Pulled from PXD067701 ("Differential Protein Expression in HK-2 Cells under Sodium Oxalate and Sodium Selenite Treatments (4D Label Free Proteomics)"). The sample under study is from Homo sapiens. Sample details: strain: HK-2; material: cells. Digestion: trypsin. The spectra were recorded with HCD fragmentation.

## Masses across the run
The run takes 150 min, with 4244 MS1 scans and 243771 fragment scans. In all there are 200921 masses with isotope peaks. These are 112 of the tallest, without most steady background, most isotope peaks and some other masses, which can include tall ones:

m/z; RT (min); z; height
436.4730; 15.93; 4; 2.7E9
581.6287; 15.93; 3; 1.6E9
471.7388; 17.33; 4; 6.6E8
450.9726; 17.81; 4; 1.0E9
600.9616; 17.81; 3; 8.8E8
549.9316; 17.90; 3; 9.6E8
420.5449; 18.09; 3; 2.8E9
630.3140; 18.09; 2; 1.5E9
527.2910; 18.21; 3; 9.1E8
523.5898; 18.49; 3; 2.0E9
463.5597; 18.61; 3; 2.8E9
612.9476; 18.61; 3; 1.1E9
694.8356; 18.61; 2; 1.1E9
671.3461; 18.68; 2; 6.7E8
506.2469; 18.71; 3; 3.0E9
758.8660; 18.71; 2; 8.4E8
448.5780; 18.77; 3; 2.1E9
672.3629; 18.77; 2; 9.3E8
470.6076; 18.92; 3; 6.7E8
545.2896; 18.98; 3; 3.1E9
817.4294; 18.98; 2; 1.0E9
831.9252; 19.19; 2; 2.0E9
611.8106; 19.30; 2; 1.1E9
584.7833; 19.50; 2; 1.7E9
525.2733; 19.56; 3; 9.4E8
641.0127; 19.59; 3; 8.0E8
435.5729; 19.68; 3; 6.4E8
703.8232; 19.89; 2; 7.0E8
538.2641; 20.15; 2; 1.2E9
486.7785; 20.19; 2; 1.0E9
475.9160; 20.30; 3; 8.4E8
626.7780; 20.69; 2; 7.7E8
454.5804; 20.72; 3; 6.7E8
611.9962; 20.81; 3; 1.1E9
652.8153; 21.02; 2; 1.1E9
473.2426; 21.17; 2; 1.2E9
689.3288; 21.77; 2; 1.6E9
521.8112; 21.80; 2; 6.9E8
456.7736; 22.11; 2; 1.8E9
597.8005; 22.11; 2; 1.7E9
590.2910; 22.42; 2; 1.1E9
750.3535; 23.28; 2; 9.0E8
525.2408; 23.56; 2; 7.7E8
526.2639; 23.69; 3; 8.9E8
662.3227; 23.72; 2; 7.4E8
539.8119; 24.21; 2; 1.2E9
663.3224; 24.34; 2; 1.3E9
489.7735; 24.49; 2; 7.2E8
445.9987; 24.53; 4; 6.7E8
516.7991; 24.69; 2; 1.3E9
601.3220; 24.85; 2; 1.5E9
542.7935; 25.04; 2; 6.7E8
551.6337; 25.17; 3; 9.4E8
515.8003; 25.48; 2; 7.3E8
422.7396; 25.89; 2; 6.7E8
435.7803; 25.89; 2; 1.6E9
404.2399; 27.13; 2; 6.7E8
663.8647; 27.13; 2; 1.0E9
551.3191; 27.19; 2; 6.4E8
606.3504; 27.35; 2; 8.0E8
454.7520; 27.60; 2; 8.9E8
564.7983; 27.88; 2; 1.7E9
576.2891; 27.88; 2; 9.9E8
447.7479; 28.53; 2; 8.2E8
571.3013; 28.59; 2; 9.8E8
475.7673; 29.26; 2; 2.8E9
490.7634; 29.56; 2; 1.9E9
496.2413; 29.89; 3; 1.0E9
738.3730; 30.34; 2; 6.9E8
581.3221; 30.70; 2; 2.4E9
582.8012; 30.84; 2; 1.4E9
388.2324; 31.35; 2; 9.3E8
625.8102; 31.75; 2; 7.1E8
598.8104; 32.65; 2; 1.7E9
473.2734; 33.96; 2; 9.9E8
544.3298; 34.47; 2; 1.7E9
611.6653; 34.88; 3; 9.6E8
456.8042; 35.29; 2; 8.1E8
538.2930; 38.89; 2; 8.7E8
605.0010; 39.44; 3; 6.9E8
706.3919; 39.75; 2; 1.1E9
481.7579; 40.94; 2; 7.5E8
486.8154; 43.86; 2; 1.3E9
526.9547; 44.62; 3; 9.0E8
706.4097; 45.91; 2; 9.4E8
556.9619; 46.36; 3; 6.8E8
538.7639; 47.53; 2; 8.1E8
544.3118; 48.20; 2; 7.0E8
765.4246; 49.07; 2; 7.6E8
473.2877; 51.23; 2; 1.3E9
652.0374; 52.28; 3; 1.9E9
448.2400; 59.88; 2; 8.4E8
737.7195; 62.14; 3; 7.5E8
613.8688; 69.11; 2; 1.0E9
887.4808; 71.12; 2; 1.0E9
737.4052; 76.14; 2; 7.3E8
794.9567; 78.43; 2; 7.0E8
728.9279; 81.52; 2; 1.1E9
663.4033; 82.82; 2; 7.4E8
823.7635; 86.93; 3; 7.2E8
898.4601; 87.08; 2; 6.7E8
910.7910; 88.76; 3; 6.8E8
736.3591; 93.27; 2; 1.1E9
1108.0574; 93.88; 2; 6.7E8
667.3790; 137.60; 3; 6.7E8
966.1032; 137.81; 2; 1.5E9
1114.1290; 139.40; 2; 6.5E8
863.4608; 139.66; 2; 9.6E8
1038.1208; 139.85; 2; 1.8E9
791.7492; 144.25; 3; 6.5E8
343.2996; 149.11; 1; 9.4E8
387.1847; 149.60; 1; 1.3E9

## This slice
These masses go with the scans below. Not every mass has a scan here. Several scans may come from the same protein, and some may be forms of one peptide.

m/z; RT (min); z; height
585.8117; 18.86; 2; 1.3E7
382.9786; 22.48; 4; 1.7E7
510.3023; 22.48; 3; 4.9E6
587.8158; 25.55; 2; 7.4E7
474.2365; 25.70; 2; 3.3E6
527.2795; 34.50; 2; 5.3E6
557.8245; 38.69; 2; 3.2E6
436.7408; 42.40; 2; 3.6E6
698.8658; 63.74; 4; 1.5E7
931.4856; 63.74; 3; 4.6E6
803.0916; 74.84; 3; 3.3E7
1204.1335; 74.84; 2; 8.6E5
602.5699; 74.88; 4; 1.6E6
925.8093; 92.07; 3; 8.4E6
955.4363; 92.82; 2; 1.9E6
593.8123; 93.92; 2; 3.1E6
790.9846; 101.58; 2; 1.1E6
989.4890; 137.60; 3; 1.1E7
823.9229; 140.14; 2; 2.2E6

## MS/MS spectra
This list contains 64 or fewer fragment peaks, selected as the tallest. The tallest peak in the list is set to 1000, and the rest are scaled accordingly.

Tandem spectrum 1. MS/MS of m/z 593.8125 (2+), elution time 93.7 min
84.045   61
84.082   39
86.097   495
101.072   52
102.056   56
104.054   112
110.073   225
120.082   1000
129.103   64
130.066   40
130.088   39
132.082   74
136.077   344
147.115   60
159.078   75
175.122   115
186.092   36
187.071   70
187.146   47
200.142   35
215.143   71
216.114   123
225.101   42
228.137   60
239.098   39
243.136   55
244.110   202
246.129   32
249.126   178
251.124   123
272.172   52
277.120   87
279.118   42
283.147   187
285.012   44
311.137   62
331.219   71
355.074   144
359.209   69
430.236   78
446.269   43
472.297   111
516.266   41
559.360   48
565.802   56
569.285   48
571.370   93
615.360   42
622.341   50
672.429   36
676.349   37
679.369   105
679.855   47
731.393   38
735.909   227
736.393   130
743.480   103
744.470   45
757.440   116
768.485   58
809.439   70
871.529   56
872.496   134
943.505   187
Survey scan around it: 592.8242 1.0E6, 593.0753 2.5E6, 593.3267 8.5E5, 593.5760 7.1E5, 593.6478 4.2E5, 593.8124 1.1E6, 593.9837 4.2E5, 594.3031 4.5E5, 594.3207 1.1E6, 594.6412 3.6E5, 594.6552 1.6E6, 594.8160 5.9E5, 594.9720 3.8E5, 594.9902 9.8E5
Best match: GWADWVLSPR 99%
Explained peaks: Imm-L/I = 86.10; b2 = 244.11; y8 = 943.51; a2 = 216.11; y6 = 757.44; y1 = 175.12; y4 = 472.30; y5 = 571.37; y3 = 359.21; y2 = 272.17

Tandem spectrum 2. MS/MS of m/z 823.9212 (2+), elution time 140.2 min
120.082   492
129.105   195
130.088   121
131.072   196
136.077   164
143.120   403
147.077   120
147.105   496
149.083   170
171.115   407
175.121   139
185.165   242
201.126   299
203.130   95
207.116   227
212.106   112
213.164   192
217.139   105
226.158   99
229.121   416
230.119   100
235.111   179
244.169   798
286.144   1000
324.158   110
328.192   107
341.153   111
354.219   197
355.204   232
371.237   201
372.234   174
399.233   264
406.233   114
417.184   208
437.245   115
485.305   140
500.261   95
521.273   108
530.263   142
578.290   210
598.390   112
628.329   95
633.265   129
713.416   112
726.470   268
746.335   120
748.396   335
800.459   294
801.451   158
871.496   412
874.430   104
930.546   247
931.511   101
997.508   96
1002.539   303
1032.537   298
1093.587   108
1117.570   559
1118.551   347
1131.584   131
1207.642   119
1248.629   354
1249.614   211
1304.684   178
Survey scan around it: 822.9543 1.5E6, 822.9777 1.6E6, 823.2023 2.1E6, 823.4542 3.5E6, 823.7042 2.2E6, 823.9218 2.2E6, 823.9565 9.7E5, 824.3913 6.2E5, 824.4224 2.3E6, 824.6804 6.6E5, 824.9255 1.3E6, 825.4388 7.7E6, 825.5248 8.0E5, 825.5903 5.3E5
Best match: GIDLMDMASDILQPK 99%
Explained peaks: b3 = 286.14; y2 = 244.17; y10 = 1117.57; y8 = 871.50; b2 = 171.12; a2 = 143.12; y11 = 1248.63; y9 = 1002.54; y7 = 800.46; b4 = 399.23; y3-NH3 = 355.20; y3-H2O = 354.22; y3 = 372.23; b5 = 530.26; y4 = 485.31; y1-NH3 = 130.09; y5 = 598.39; y6 = 713.42; y2-H2O = 226.16

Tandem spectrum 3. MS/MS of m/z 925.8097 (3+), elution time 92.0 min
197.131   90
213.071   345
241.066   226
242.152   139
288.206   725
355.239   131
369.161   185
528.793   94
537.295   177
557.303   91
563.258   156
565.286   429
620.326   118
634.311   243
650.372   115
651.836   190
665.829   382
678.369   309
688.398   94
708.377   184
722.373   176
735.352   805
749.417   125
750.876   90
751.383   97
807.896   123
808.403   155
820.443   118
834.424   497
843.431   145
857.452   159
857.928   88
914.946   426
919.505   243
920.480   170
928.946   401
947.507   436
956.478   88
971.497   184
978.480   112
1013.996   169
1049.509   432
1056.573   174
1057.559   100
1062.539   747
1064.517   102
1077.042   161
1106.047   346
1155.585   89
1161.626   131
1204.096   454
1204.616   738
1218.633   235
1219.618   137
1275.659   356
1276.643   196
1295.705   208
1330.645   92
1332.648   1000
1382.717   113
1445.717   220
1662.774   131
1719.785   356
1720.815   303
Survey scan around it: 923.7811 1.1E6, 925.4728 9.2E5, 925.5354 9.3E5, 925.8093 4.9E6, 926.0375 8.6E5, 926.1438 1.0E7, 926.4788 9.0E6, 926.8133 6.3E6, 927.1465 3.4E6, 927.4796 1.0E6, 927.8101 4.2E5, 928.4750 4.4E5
Best match: C(+39.99)PKPVIAAVHGGC(+57.02)IGGGVDLVTAC(+57.02)DIR 75%
Explained peaks: y13 = 1332.65; y6 = 735.35; y9 = 1062.54; y2 = 288.21; y7 = 834.42; y24^2+ = 1204.10; y8 = 947.51; y21^2+ = 1049.51; b5 = 565.29; b19^2+ = 914.95; y18^2+ = 928.95; b13^2+ = 665.83; y12 = 1275.66; y17 = 1719.79; y22^2+ = 1106.05; a2 = 213.07; b6 = 678.37; b9 = 919.51; y5 = 634.31; y11 = 1218.63; b2 = 241.07; y14 = 1445.72; b3 = 369.16; b20^2+ = 971.50; b14^2+ = 722.37; b10 = 1056.57; y20^2+ = 1014.00; b18^2+ = 857.45; y4 = 563.26; b17^2+ iso1 = 808.40; AAV internal = 242.15; y16 = 1662.77; VIAA internal = 355.24; b7 = 749.42; b17^2+ = 807.90; b8 = 820.44; a6 = 650.37; y19^2+ = 978.48; b15^2+ iso1 = 751.38; b10^2+ = 528.79; b13 = 1330.65; b11^2+ = 557.30; b15^2+ = 750.88; PV internal = 197.13; y23^2+ = 1155.59

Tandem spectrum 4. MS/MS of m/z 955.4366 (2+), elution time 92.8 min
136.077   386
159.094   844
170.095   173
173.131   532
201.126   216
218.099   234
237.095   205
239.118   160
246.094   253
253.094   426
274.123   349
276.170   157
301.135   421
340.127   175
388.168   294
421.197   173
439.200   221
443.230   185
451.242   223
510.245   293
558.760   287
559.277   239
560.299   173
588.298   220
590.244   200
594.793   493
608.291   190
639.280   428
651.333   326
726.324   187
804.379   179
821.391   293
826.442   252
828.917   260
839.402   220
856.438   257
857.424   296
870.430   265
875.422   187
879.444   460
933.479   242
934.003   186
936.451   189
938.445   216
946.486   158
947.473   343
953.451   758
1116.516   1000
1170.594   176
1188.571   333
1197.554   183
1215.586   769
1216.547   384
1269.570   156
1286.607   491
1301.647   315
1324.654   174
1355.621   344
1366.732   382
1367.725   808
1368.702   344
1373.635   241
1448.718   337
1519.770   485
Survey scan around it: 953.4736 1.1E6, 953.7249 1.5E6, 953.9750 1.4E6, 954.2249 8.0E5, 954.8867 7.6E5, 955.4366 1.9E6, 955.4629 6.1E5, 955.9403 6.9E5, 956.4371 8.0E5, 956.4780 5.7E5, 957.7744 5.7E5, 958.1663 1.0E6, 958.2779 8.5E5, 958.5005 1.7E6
Best match: DHSVAESLNYVASWNMS 99%
Explained peaks: b10 = 1116.52; Imm-W = 159.09; b11 = 1215.59; b9 = 953.45; b12 = 1286.61; b6 = 639.28; b2 = 253.09; Imm-Y = 136.08; b13-H2O = 1355.62; SWN internal = 388.17; b5 = 510.25; b8-H2O = 821.39; b10^2+ = 558.76; b13 = 1373.64; b4 = 439.20; b8 = 839.40; y2 = 237.10; b11^2+ = 608.29; b7 = 726.32; b11-H2O = 1197.55; b3 = 340.13; b4-H2O = 421.20; b12-NH3 = 1269.57

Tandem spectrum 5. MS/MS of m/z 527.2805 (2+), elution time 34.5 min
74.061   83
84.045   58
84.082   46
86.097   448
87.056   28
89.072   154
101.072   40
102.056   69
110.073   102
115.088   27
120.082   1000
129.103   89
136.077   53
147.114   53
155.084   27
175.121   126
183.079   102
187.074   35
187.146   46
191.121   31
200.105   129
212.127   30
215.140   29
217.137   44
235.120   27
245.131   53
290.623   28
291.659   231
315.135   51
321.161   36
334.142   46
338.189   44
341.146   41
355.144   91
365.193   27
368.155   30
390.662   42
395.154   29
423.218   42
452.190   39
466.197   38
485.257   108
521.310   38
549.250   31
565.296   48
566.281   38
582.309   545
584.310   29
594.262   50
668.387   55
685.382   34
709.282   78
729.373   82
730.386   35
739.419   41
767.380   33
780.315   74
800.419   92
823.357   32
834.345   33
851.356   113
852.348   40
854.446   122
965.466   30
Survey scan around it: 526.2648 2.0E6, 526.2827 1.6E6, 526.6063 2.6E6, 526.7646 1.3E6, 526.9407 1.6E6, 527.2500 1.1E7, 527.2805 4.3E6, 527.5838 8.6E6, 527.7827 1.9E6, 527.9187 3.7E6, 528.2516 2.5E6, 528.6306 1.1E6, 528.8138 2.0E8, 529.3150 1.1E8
Best match: AQDAFFQVK 80%
Explained peaks: Imm-F = 120.08; b2 = 200.11; y7 = 854.45; b2-NH3 = 183.08; y1-H2O = 129.10; Imm-Q-NH3 = 84.05; y5 = 668.39; y1 = 147.11; b3 = 315.14; Imm-K-NH3 = 84.08; DAF internal = 334.14; y6 = 739.42; Imm-Q = 101.07; y4 = 521.31; b4-H2O = 368.16; y8-NH3 = 965.47

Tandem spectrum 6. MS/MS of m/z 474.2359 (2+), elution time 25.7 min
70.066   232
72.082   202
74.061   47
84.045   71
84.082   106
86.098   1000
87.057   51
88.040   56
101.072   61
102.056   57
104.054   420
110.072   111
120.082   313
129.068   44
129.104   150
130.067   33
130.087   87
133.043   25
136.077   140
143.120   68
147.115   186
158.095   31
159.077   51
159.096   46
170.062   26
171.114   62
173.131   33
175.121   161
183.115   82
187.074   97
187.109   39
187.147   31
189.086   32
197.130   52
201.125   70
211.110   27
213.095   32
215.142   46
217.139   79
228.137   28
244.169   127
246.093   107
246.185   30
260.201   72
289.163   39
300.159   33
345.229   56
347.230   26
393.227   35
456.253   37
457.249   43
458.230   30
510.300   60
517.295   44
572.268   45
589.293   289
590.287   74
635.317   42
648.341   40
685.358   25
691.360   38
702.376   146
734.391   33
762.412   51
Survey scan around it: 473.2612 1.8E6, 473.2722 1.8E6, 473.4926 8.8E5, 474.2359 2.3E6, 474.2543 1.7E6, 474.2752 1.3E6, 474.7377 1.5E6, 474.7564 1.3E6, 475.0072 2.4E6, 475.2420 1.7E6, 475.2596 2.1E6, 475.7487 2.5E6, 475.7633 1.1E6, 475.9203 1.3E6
Best match: GGMINWNR 95%
Explained peaks: Imm-L/I = 86.10; Imm-M = 104.05; y4 = 589.29; y1 = 175.12; y5 = 702.38; b3 = 246.09; a2 = 87.06; Imm-W = 159.10; y4-NH3 = 572.27; y2 = 289.16; y1-NH3 = 158.10

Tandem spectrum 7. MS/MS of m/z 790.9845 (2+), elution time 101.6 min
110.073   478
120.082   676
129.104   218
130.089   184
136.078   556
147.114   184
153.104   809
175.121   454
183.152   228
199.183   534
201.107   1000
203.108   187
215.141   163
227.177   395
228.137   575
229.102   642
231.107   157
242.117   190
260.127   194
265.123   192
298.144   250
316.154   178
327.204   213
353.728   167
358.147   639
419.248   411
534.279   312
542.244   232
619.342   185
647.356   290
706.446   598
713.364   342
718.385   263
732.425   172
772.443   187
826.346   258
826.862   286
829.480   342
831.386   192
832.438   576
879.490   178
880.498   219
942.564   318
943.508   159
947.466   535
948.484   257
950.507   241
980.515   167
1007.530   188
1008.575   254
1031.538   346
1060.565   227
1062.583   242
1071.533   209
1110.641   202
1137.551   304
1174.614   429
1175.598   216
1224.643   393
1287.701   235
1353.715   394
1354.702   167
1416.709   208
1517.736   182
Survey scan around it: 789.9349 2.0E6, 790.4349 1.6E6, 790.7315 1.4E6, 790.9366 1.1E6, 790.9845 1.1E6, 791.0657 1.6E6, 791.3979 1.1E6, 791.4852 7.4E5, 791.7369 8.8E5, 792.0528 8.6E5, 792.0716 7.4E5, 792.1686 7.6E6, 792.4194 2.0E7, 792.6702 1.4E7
Best match: VQVAQILGPLSITNK 90%
Explained peaks: b2 = 228.14; y8 = 829.48; y9 = 942.56; y1-H2O = 129.10; b3 = 327.20; y1 = 147.11; y1-NH3 = 130.09

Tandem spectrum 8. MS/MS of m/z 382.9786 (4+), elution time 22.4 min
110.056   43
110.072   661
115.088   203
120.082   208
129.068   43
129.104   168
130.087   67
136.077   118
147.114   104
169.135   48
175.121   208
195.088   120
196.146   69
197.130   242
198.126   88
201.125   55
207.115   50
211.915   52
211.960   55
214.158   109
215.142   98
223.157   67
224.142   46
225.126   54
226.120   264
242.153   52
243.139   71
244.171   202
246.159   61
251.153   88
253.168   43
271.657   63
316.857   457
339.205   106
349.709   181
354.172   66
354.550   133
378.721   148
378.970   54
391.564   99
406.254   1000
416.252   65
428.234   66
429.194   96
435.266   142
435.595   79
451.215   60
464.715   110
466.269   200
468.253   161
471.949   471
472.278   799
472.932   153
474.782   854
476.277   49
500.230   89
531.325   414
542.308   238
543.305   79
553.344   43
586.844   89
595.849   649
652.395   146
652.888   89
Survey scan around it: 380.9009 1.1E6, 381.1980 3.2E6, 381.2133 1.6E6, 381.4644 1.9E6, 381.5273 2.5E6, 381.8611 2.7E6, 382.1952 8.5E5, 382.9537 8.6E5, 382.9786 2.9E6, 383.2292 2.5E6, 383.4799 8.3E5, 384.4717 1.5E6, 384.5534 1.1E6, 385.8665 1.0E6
Best match: PQLELHLRPQAAR 99%
Explained peaks: y7^2+ = 406.25; y8^2+ = 474.78; Imm-H = 110.07; y10^2+ = 595.85; y8^3+ = 316.86; y9^2+ = 531.33; b2 = 226.12; y5 = 542.31; y1 = 175.12; y8-NH3^2+ = 466.27; y6^2+ = 349.71; b4 = 468.25; prec-NH3^4+ = 378.72; y11^2+ = 652.40; y11^3+ = 435.27; y9^3+ = 354.55; QL-CO internal = 214.16; b3 = 339.21; y10-H2O^2+ = 586.84; LH internal = 251.15; a2 = 198.13; LH-CO internal = 223.16; y4-NH3 = 428.23; b7^2+ = 416.25; y5^2+ = 271.66; y2 = 246.16; b4-NH3 = 451.22; prec-NH3^4+ iso1 = 378.97; QL internal = 242.15

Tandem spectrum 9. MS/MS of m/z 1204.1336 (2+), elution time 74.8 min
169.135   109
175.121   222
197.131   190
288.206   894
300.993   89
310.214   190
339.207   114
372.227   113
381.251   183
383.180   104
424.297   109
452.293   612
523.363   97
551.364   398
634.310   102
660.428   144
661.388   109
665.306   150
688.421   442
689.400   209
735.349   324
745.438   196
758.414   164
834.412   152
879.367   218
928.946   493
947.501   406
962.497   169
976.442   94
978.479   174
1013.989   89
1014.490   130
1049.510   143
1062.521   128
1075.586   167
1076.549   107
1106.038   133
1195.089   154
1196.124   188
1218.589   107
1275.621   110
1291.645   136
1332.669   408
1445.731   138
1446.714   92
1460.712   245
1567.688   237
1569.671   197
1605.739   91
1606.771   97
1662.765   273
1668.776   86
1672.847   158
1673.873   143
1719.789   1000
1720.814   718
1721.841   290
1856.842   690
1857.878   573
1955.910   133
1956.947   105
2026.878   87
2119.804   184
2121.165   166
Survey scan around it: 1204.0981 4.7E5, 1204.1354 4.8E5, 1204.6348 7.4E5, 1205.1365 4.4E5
Best match: PVIAAVHGGC(+57.02)IGGGVDLVTAC(+57.02)DIR 99%
Explained peaks: y17 = 1719.79; y2 = 288.21; y18 = 1856.84; b5 = 452.29; y18^2+ = 928.95; b7 = 688.42; y13 = 1332.67; y8 = 947.50; b6 = 551.36; y6 = 735.35; y16 = 1662.77; b16 = 1460.71; y1 = 175.12; b8 = 745.44; b3 = 310.21; b2 = 197.13; b4 = 381.25; y19^2+ = 978.48; b10 = 962.50; b11 = 1075.59; prec-H2O^2+ = 1195.09; y7 = 834.41; y21^2+ = 1049.51; y14 = 1445.73; y22^2+ = 1106.04; y19 = 1955.91; y20^2+ iso1 = 1014.49; y9 = 1062.52; y12 = 1275.62; a5 = 424.30; a2 = 169.14; y5 = 634.31; a6 = 523.36; y20^2+ = 1013.99

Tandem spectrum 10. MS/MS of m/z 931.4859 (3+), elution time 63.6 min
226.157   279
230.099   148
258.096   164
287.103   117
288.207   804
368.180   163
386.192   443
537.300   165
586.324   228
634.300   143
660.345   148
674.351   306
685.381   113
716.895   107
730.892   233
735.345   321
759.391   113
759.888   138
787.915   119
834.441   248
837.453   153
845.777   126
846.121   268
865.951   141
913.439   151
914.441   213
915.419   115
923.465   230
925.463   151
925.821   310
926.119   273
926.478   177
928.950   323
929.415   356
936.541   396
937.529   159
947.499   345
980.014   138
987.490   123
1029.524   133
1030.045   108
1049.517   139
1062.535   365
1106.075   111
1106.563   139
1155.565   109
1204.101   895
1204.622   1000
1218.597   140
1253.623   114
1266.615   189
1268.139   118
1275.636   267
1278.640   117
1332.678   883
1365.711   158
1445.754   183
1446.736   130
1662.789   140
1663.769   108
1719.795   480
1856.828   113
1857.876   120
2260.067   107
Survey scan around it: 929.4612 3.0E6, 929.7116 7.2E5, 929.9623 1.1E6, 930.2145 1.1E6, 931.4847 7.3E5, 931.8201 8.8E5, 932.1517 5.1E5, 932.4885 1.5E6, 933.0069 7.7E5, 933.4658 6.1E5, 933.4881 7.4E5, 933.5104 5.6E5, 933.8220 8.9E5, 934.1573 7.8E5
Against scan 9, the neutral mass is about 385.18 Da heavier. Shared peaks include scan 9's y9, y12, y13, y14, y16, y17, y18^2+ and y21^2+. Shifted by that mass: that scan's b6 to 936.54 (b9 here).
Best match: C(+57.02)PKPVIAAVHGGC(+57.02)IGGGVDLVTAC(+57.02)DIR 99%
Explained peaks: y24^2+ = 1204.10; y13 = 1332.68; y2 = 288.21; y17 = 1719.80; b3 = 386.19; b9 = 936.54; y9 = 1062.54; y8 = 947.50; y18^2+ = 928.95; y6 = 735.35; b13^2+ = 674.35; PK internal = 226.16; y12 = 1275.64; b14^2+ = 730.89; b19^2+ = 923.47; b19-H2O^2+ = 914.44; y14 = 1445.75; b10^2+ = 537.30; b2 = 258.10; y6^2+ = 368.18; b8 = 837.45; prec-H2O^3+ = 925.46; a2 = 230.10; y5 = 634.30; b18^2+ = 865.95; y11 = 1218.60; y16 = 1662.79; y21^2+ = 1049.52; b23-H2O^2+ = 1106.56; b20^2+ = 980.01; b15^2+ iso1 = 759.89; b21^2+ = 1029.52; y25^3+ = 845.78; b16^2+ = 787.92; y25^2+ = 1268.14; b15^2+ = 759.39; y22^2+ = 1106.08; y23^2+ = 1155.57

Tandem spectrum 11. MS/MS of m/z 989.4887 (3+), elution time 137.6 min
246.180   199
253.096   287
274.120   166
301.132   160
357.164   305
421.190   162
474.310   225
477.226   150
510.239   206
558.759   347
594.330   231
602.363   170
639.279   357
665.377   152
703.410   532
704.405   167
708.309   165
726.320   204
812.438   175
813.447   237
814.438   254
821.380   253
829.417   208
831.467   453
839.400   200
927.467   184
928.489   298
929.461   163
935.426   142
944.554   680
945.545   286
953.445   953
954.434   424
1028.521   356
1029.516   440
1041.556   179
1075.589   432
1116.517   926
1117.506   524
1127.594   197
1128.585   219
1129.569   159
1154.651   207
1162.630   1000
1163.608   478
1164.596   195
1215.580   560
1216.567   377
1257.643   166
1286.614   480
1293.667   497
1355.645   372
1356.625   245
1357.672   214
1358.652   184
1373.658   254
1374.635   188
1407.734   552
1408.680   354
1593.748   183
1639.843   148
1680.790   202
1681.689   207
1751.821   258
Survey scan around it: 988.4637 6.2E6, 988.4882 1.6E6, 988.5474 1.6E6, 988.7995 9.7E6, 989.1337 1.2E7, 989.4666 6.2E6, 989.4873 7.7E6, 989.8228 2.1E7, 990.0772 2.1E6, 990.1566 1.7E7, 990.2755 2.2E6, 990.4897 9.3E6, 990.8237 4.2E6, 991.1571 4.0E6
Relative to scan 4, this peptide measures about 1056.59 Da heavier. Recurring here: that scan's b7, b8, b9, b10, b10^2+, b11, b12 and b13. Moved by the same mass: scan 4's y2 to 1293.67 (y11 here).
Best match: DHSVAESLNYVASWNMSMLQTQDLVK 99%
Explained peaks: y10 = 1162.63; b9 = 953.45; b10 = 1116.52; y8 = 944.55; b11 = 1215.58; y12 = 1407.73; y6 = 703.41; y11 = 1293.67; b12 = 1286.61; y7 = 831.47; y9 = 1075.59; b13-H2O = 1355.65; b6 = 639.28; b10^2+ = 558.76; b2 = 253.10; y7-NH3 = 814.44; b13 = 1373.66; b8-H2O = 821.38; b13-NH3 = 1356.63; y7-H2O = 813.45; y24^2+ = 1357.67; b5 = 510.24; b7 = 726.32; b8 = 839.40; y2 = 246.18; y20^2+ = 1164.60; y5 = 602.36; SW internal = 274.12; b7-H2O = 708.31; b4-H2O = 421.19; WN internal = 301.13; b9^2+ = 477.23; b9-H2O = 935.43
Likely also present: DSLPVC(+57.02)PVDASGC(+57.02)FTTEVTDFAGQYVK, charge 3, m/z 988.47; its peaks: y5 = 594.33; y7 = 812.44; y8 = 927.47; y9 = 1028.52; y10 = 1127.59

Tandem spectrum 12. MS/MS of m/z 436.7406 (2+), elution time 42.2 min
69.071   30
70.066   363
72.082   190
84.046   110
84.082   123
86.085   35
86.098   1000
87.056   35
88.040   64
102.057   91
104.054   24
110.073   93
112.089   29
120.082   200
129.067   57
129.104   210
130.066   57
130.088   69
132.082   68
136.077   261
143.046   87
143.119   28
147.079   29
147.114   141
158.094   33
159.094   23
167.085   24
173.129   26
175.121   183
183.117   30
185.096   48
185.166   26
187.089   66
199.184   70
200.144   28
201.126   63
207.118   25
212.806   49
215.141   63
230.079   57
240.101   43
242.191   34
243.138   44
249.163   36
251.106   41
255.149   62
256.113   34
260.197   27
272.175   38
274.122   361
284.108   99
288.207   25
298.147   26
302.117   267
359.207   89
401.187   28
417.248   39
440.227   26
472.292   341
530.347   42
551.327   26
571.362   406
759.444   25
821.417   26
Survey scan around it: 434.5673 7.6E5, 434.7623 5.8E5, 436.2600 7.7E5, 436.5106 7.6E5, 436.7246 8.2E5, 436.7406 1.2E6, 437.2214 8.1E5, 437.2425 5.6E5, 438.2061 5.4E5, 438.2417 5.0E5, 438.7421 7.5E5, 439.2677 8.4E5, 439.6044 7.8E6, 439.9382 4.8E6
Against scan 1, this peptide measures about 314.14 Da lighter. The peaks in common include scan 1's y1, y2, y3, y4 and y5.
Best match: DWVLSPR 98%
Explained peaks: Imm-L/I = 86.10; y5 = 571.36; Imm-P = 70.07; a2 = 274.12; y4 = 472.29; b2 = 302.12; Imm-V = 72.08; y1 = 175.12; b2-H2O = 284.11; y3 = 359.21; a1 = 88.04; LS internal = 201.13; y2-NH3 = 255.15; SP internal = 185.10; y2 = 272.18; y1-NH3 = 158.09; LS-H2O internal = 183.12; Imm-R-NH3 = 112.09; b3 = 401.19; LS-CO internal = 173.13; SP-H2O internal = 167.09; Imm-W = 159.09

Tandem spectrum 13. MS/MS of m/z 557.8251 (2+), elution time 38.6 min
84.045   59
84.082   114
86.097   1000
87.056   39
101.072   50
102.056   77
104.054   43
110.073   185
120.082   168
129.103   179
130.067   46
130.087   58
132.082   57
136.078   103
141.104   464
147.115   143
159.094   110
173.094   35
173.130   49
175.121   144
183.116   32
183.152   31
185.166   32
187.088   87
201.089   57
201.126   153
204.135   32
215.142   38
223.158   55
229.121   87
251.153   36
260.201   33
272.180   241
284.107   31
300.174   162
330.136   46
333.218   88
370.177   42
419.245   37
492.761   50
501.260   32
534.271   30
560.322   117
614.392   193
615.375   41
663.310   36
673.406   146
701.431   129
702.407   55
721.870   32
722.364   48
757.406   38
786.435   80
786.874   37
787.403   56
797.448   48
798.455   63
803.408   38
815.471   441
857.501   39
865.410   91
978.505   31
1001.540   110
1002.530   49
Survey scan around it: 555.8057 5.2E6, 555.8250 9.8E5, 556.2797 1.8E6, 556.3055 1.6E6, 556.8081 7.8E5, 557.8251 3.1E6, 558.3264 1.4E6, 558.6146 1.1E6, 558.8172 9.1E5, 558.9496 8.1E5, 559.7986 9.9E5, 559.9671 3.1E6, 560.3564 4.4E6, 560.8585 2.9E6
Best match: IWNSPAISVK 99%
Explained peaks: Imm-L/I = 86.10; y8 = 815.47; a2 = 272.18; y6 = 614.39; y1-H2O = 129.10; b2 = 300.17; IS internal = 201.13; y1 = 147.12; y7 = 701.43; Imm-K-NH3 = 84.08; Imm-W = 159.09; y9 = 1001.54; y3 = 333.22; y8-NH3 = 798.46; y1-NH3 = 130.09; y9-NH3^2+ = 492.76; IS-CO internal = 173.13; y8-H2O = 797.45; NSPA internal = 370.18; Imm-N = 87.06; b4 = 501.26; IS-H2O internal = 183.12

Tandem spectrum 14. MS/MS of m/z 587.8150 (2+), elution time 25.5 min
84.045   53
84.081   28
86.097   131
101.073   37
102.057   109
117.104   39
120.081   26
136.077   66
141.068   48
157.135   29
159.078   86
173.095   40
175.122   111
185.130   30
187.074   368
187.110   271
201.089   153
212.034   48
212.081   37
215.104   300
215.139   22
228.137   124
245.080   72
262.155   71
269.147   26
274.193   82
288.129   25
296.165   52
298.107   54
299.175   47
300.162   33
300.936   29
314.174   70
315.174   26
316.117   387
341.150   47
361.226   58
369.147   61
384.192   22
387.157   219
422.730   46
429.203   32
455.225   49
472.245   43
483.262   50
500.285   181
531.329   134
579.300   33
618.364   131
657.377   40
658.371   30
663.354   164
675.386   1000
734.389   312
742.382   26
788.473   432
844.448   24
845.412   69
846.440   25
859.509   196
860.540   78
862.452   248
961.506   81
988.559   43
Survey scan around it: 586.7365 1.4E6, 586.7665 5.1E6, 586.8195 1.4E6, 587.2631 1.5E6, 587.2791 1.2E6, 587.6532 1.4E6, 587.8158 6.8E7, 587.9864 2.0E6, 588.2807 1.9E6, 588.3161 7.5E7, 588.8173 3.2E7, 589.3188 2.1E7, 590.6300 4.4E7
Best match: ADEALGSGLVSR 99%
Explained peaks: y7 = 675.39; y8 = 788.47; b3 = 316.12; b2 = 187.07; VS internal = 187.11; b4 = 387.16; y9 = 859.51; EA internal = 201.09; y5 = 531.33; Imm-L/I = 86.10; y6 = 618.36; y1 = 175.12; Imm-E = 102.06; a2 = 159.08; DE internal = 245.08; y2 = 262.16; EAL internal = 314.17; b4-H2O = 369.15; y3 = 361.23; b3-H2O = 298.11; Imm-E-H2O = 84.05; EAL-H2O internal = 296.17; y10 = 988.56; y7-H2O = 657.38; EA-CO internal = 173.10; prec-NH3^2+ = 579.30; DEAL internal = 429.20; y7-NH3 = 658.37; AL internal = 185.13; AL-CO internal = 157.14

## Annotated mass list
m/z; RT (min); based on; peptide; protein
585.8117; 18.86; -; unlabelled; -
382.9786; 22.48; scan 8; PQLELHLRPQAAR; GDF15
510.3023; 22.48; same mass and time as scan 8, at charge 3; PQLELHLRPQAAR; GDF15
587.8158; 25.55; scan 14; ADEALGSGLVSR; ECH1
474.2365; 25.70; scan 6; GGMINWNR; UBAC2
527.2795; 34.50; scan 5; AQDAFFQVK (uncertain); ECH1, if the peptide is right
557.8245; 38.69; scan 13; IWNSPAISVK; RIOX2
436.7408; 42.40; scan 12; DWVLSPR; GDF15
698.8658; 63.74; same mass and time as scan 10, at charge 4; C(+57.02)PKPVIAAVHGGC(+57.02)IGGGVDLVTAC(+57.02)DIR; ECH1
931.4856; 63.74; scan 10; C(+57.02)PKPVIAAVHGGC(+57.02)IGGGVDLVTAC(+57.02)DIR; ECH1
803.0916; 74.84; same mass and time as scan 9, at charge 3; PVIAAVHGGC(+57.02)IGGGVDLVTAC(+57.02)DIR; ECH1
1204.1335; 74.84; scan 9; PVIAAVHGGC(+57.02)IGGGVDLVTAC(+57.02)DIR; ECH1
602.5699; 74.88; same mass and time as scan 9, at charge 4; PVIAAVHGGC(+57.02)IGGGVDLVTAC(+57.02)DIR; ECH1
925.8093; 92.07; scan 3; C(+39.99)PKPVIAAVHGGC(+57.02)IGGGVDLVTAC(+57.02)DIR (uncertain); ECH1, if the peptide is right
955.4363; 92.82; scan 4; DHSVAESLNYVASWNMS; ECH1
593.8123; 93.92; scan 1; GWADWVLSPR; GDF15
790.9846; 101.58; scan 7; VQVAQILGPLSITNK; UBAC2
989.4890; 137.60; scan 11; DHSVAESLNYVASWNMSMLQTQDLVK; ECH1
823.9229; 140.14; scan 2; GIDLMDMASDILQPK; ECH1

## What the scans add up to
- Scans 1, 8 and 12: 3 peptides of Growth/differentiation factor 15 (GDF15, Q99988). These scans cover residues 178-190 and 224-233 of its 308 residues.
- Scans 2, 4, 9, 10, 11 and 14: 6 peptides of Delta(3,5)-Delta(2,4)-dienoyl-CoA isomerase, mitochondrial (ECH1, Q13011). These scans cover residues 117-131, 159-185, 234-245 and 284-309 of its 328 residues. Scans 3 and 5 may belong here too.
- Scans 6 and 7: 2 peptides of Ubiquitin-associated domain-containing protein 2 (UBAC2, Q8NBM4). These scans cover residues 148-162 and 270-277 of its 344 residues.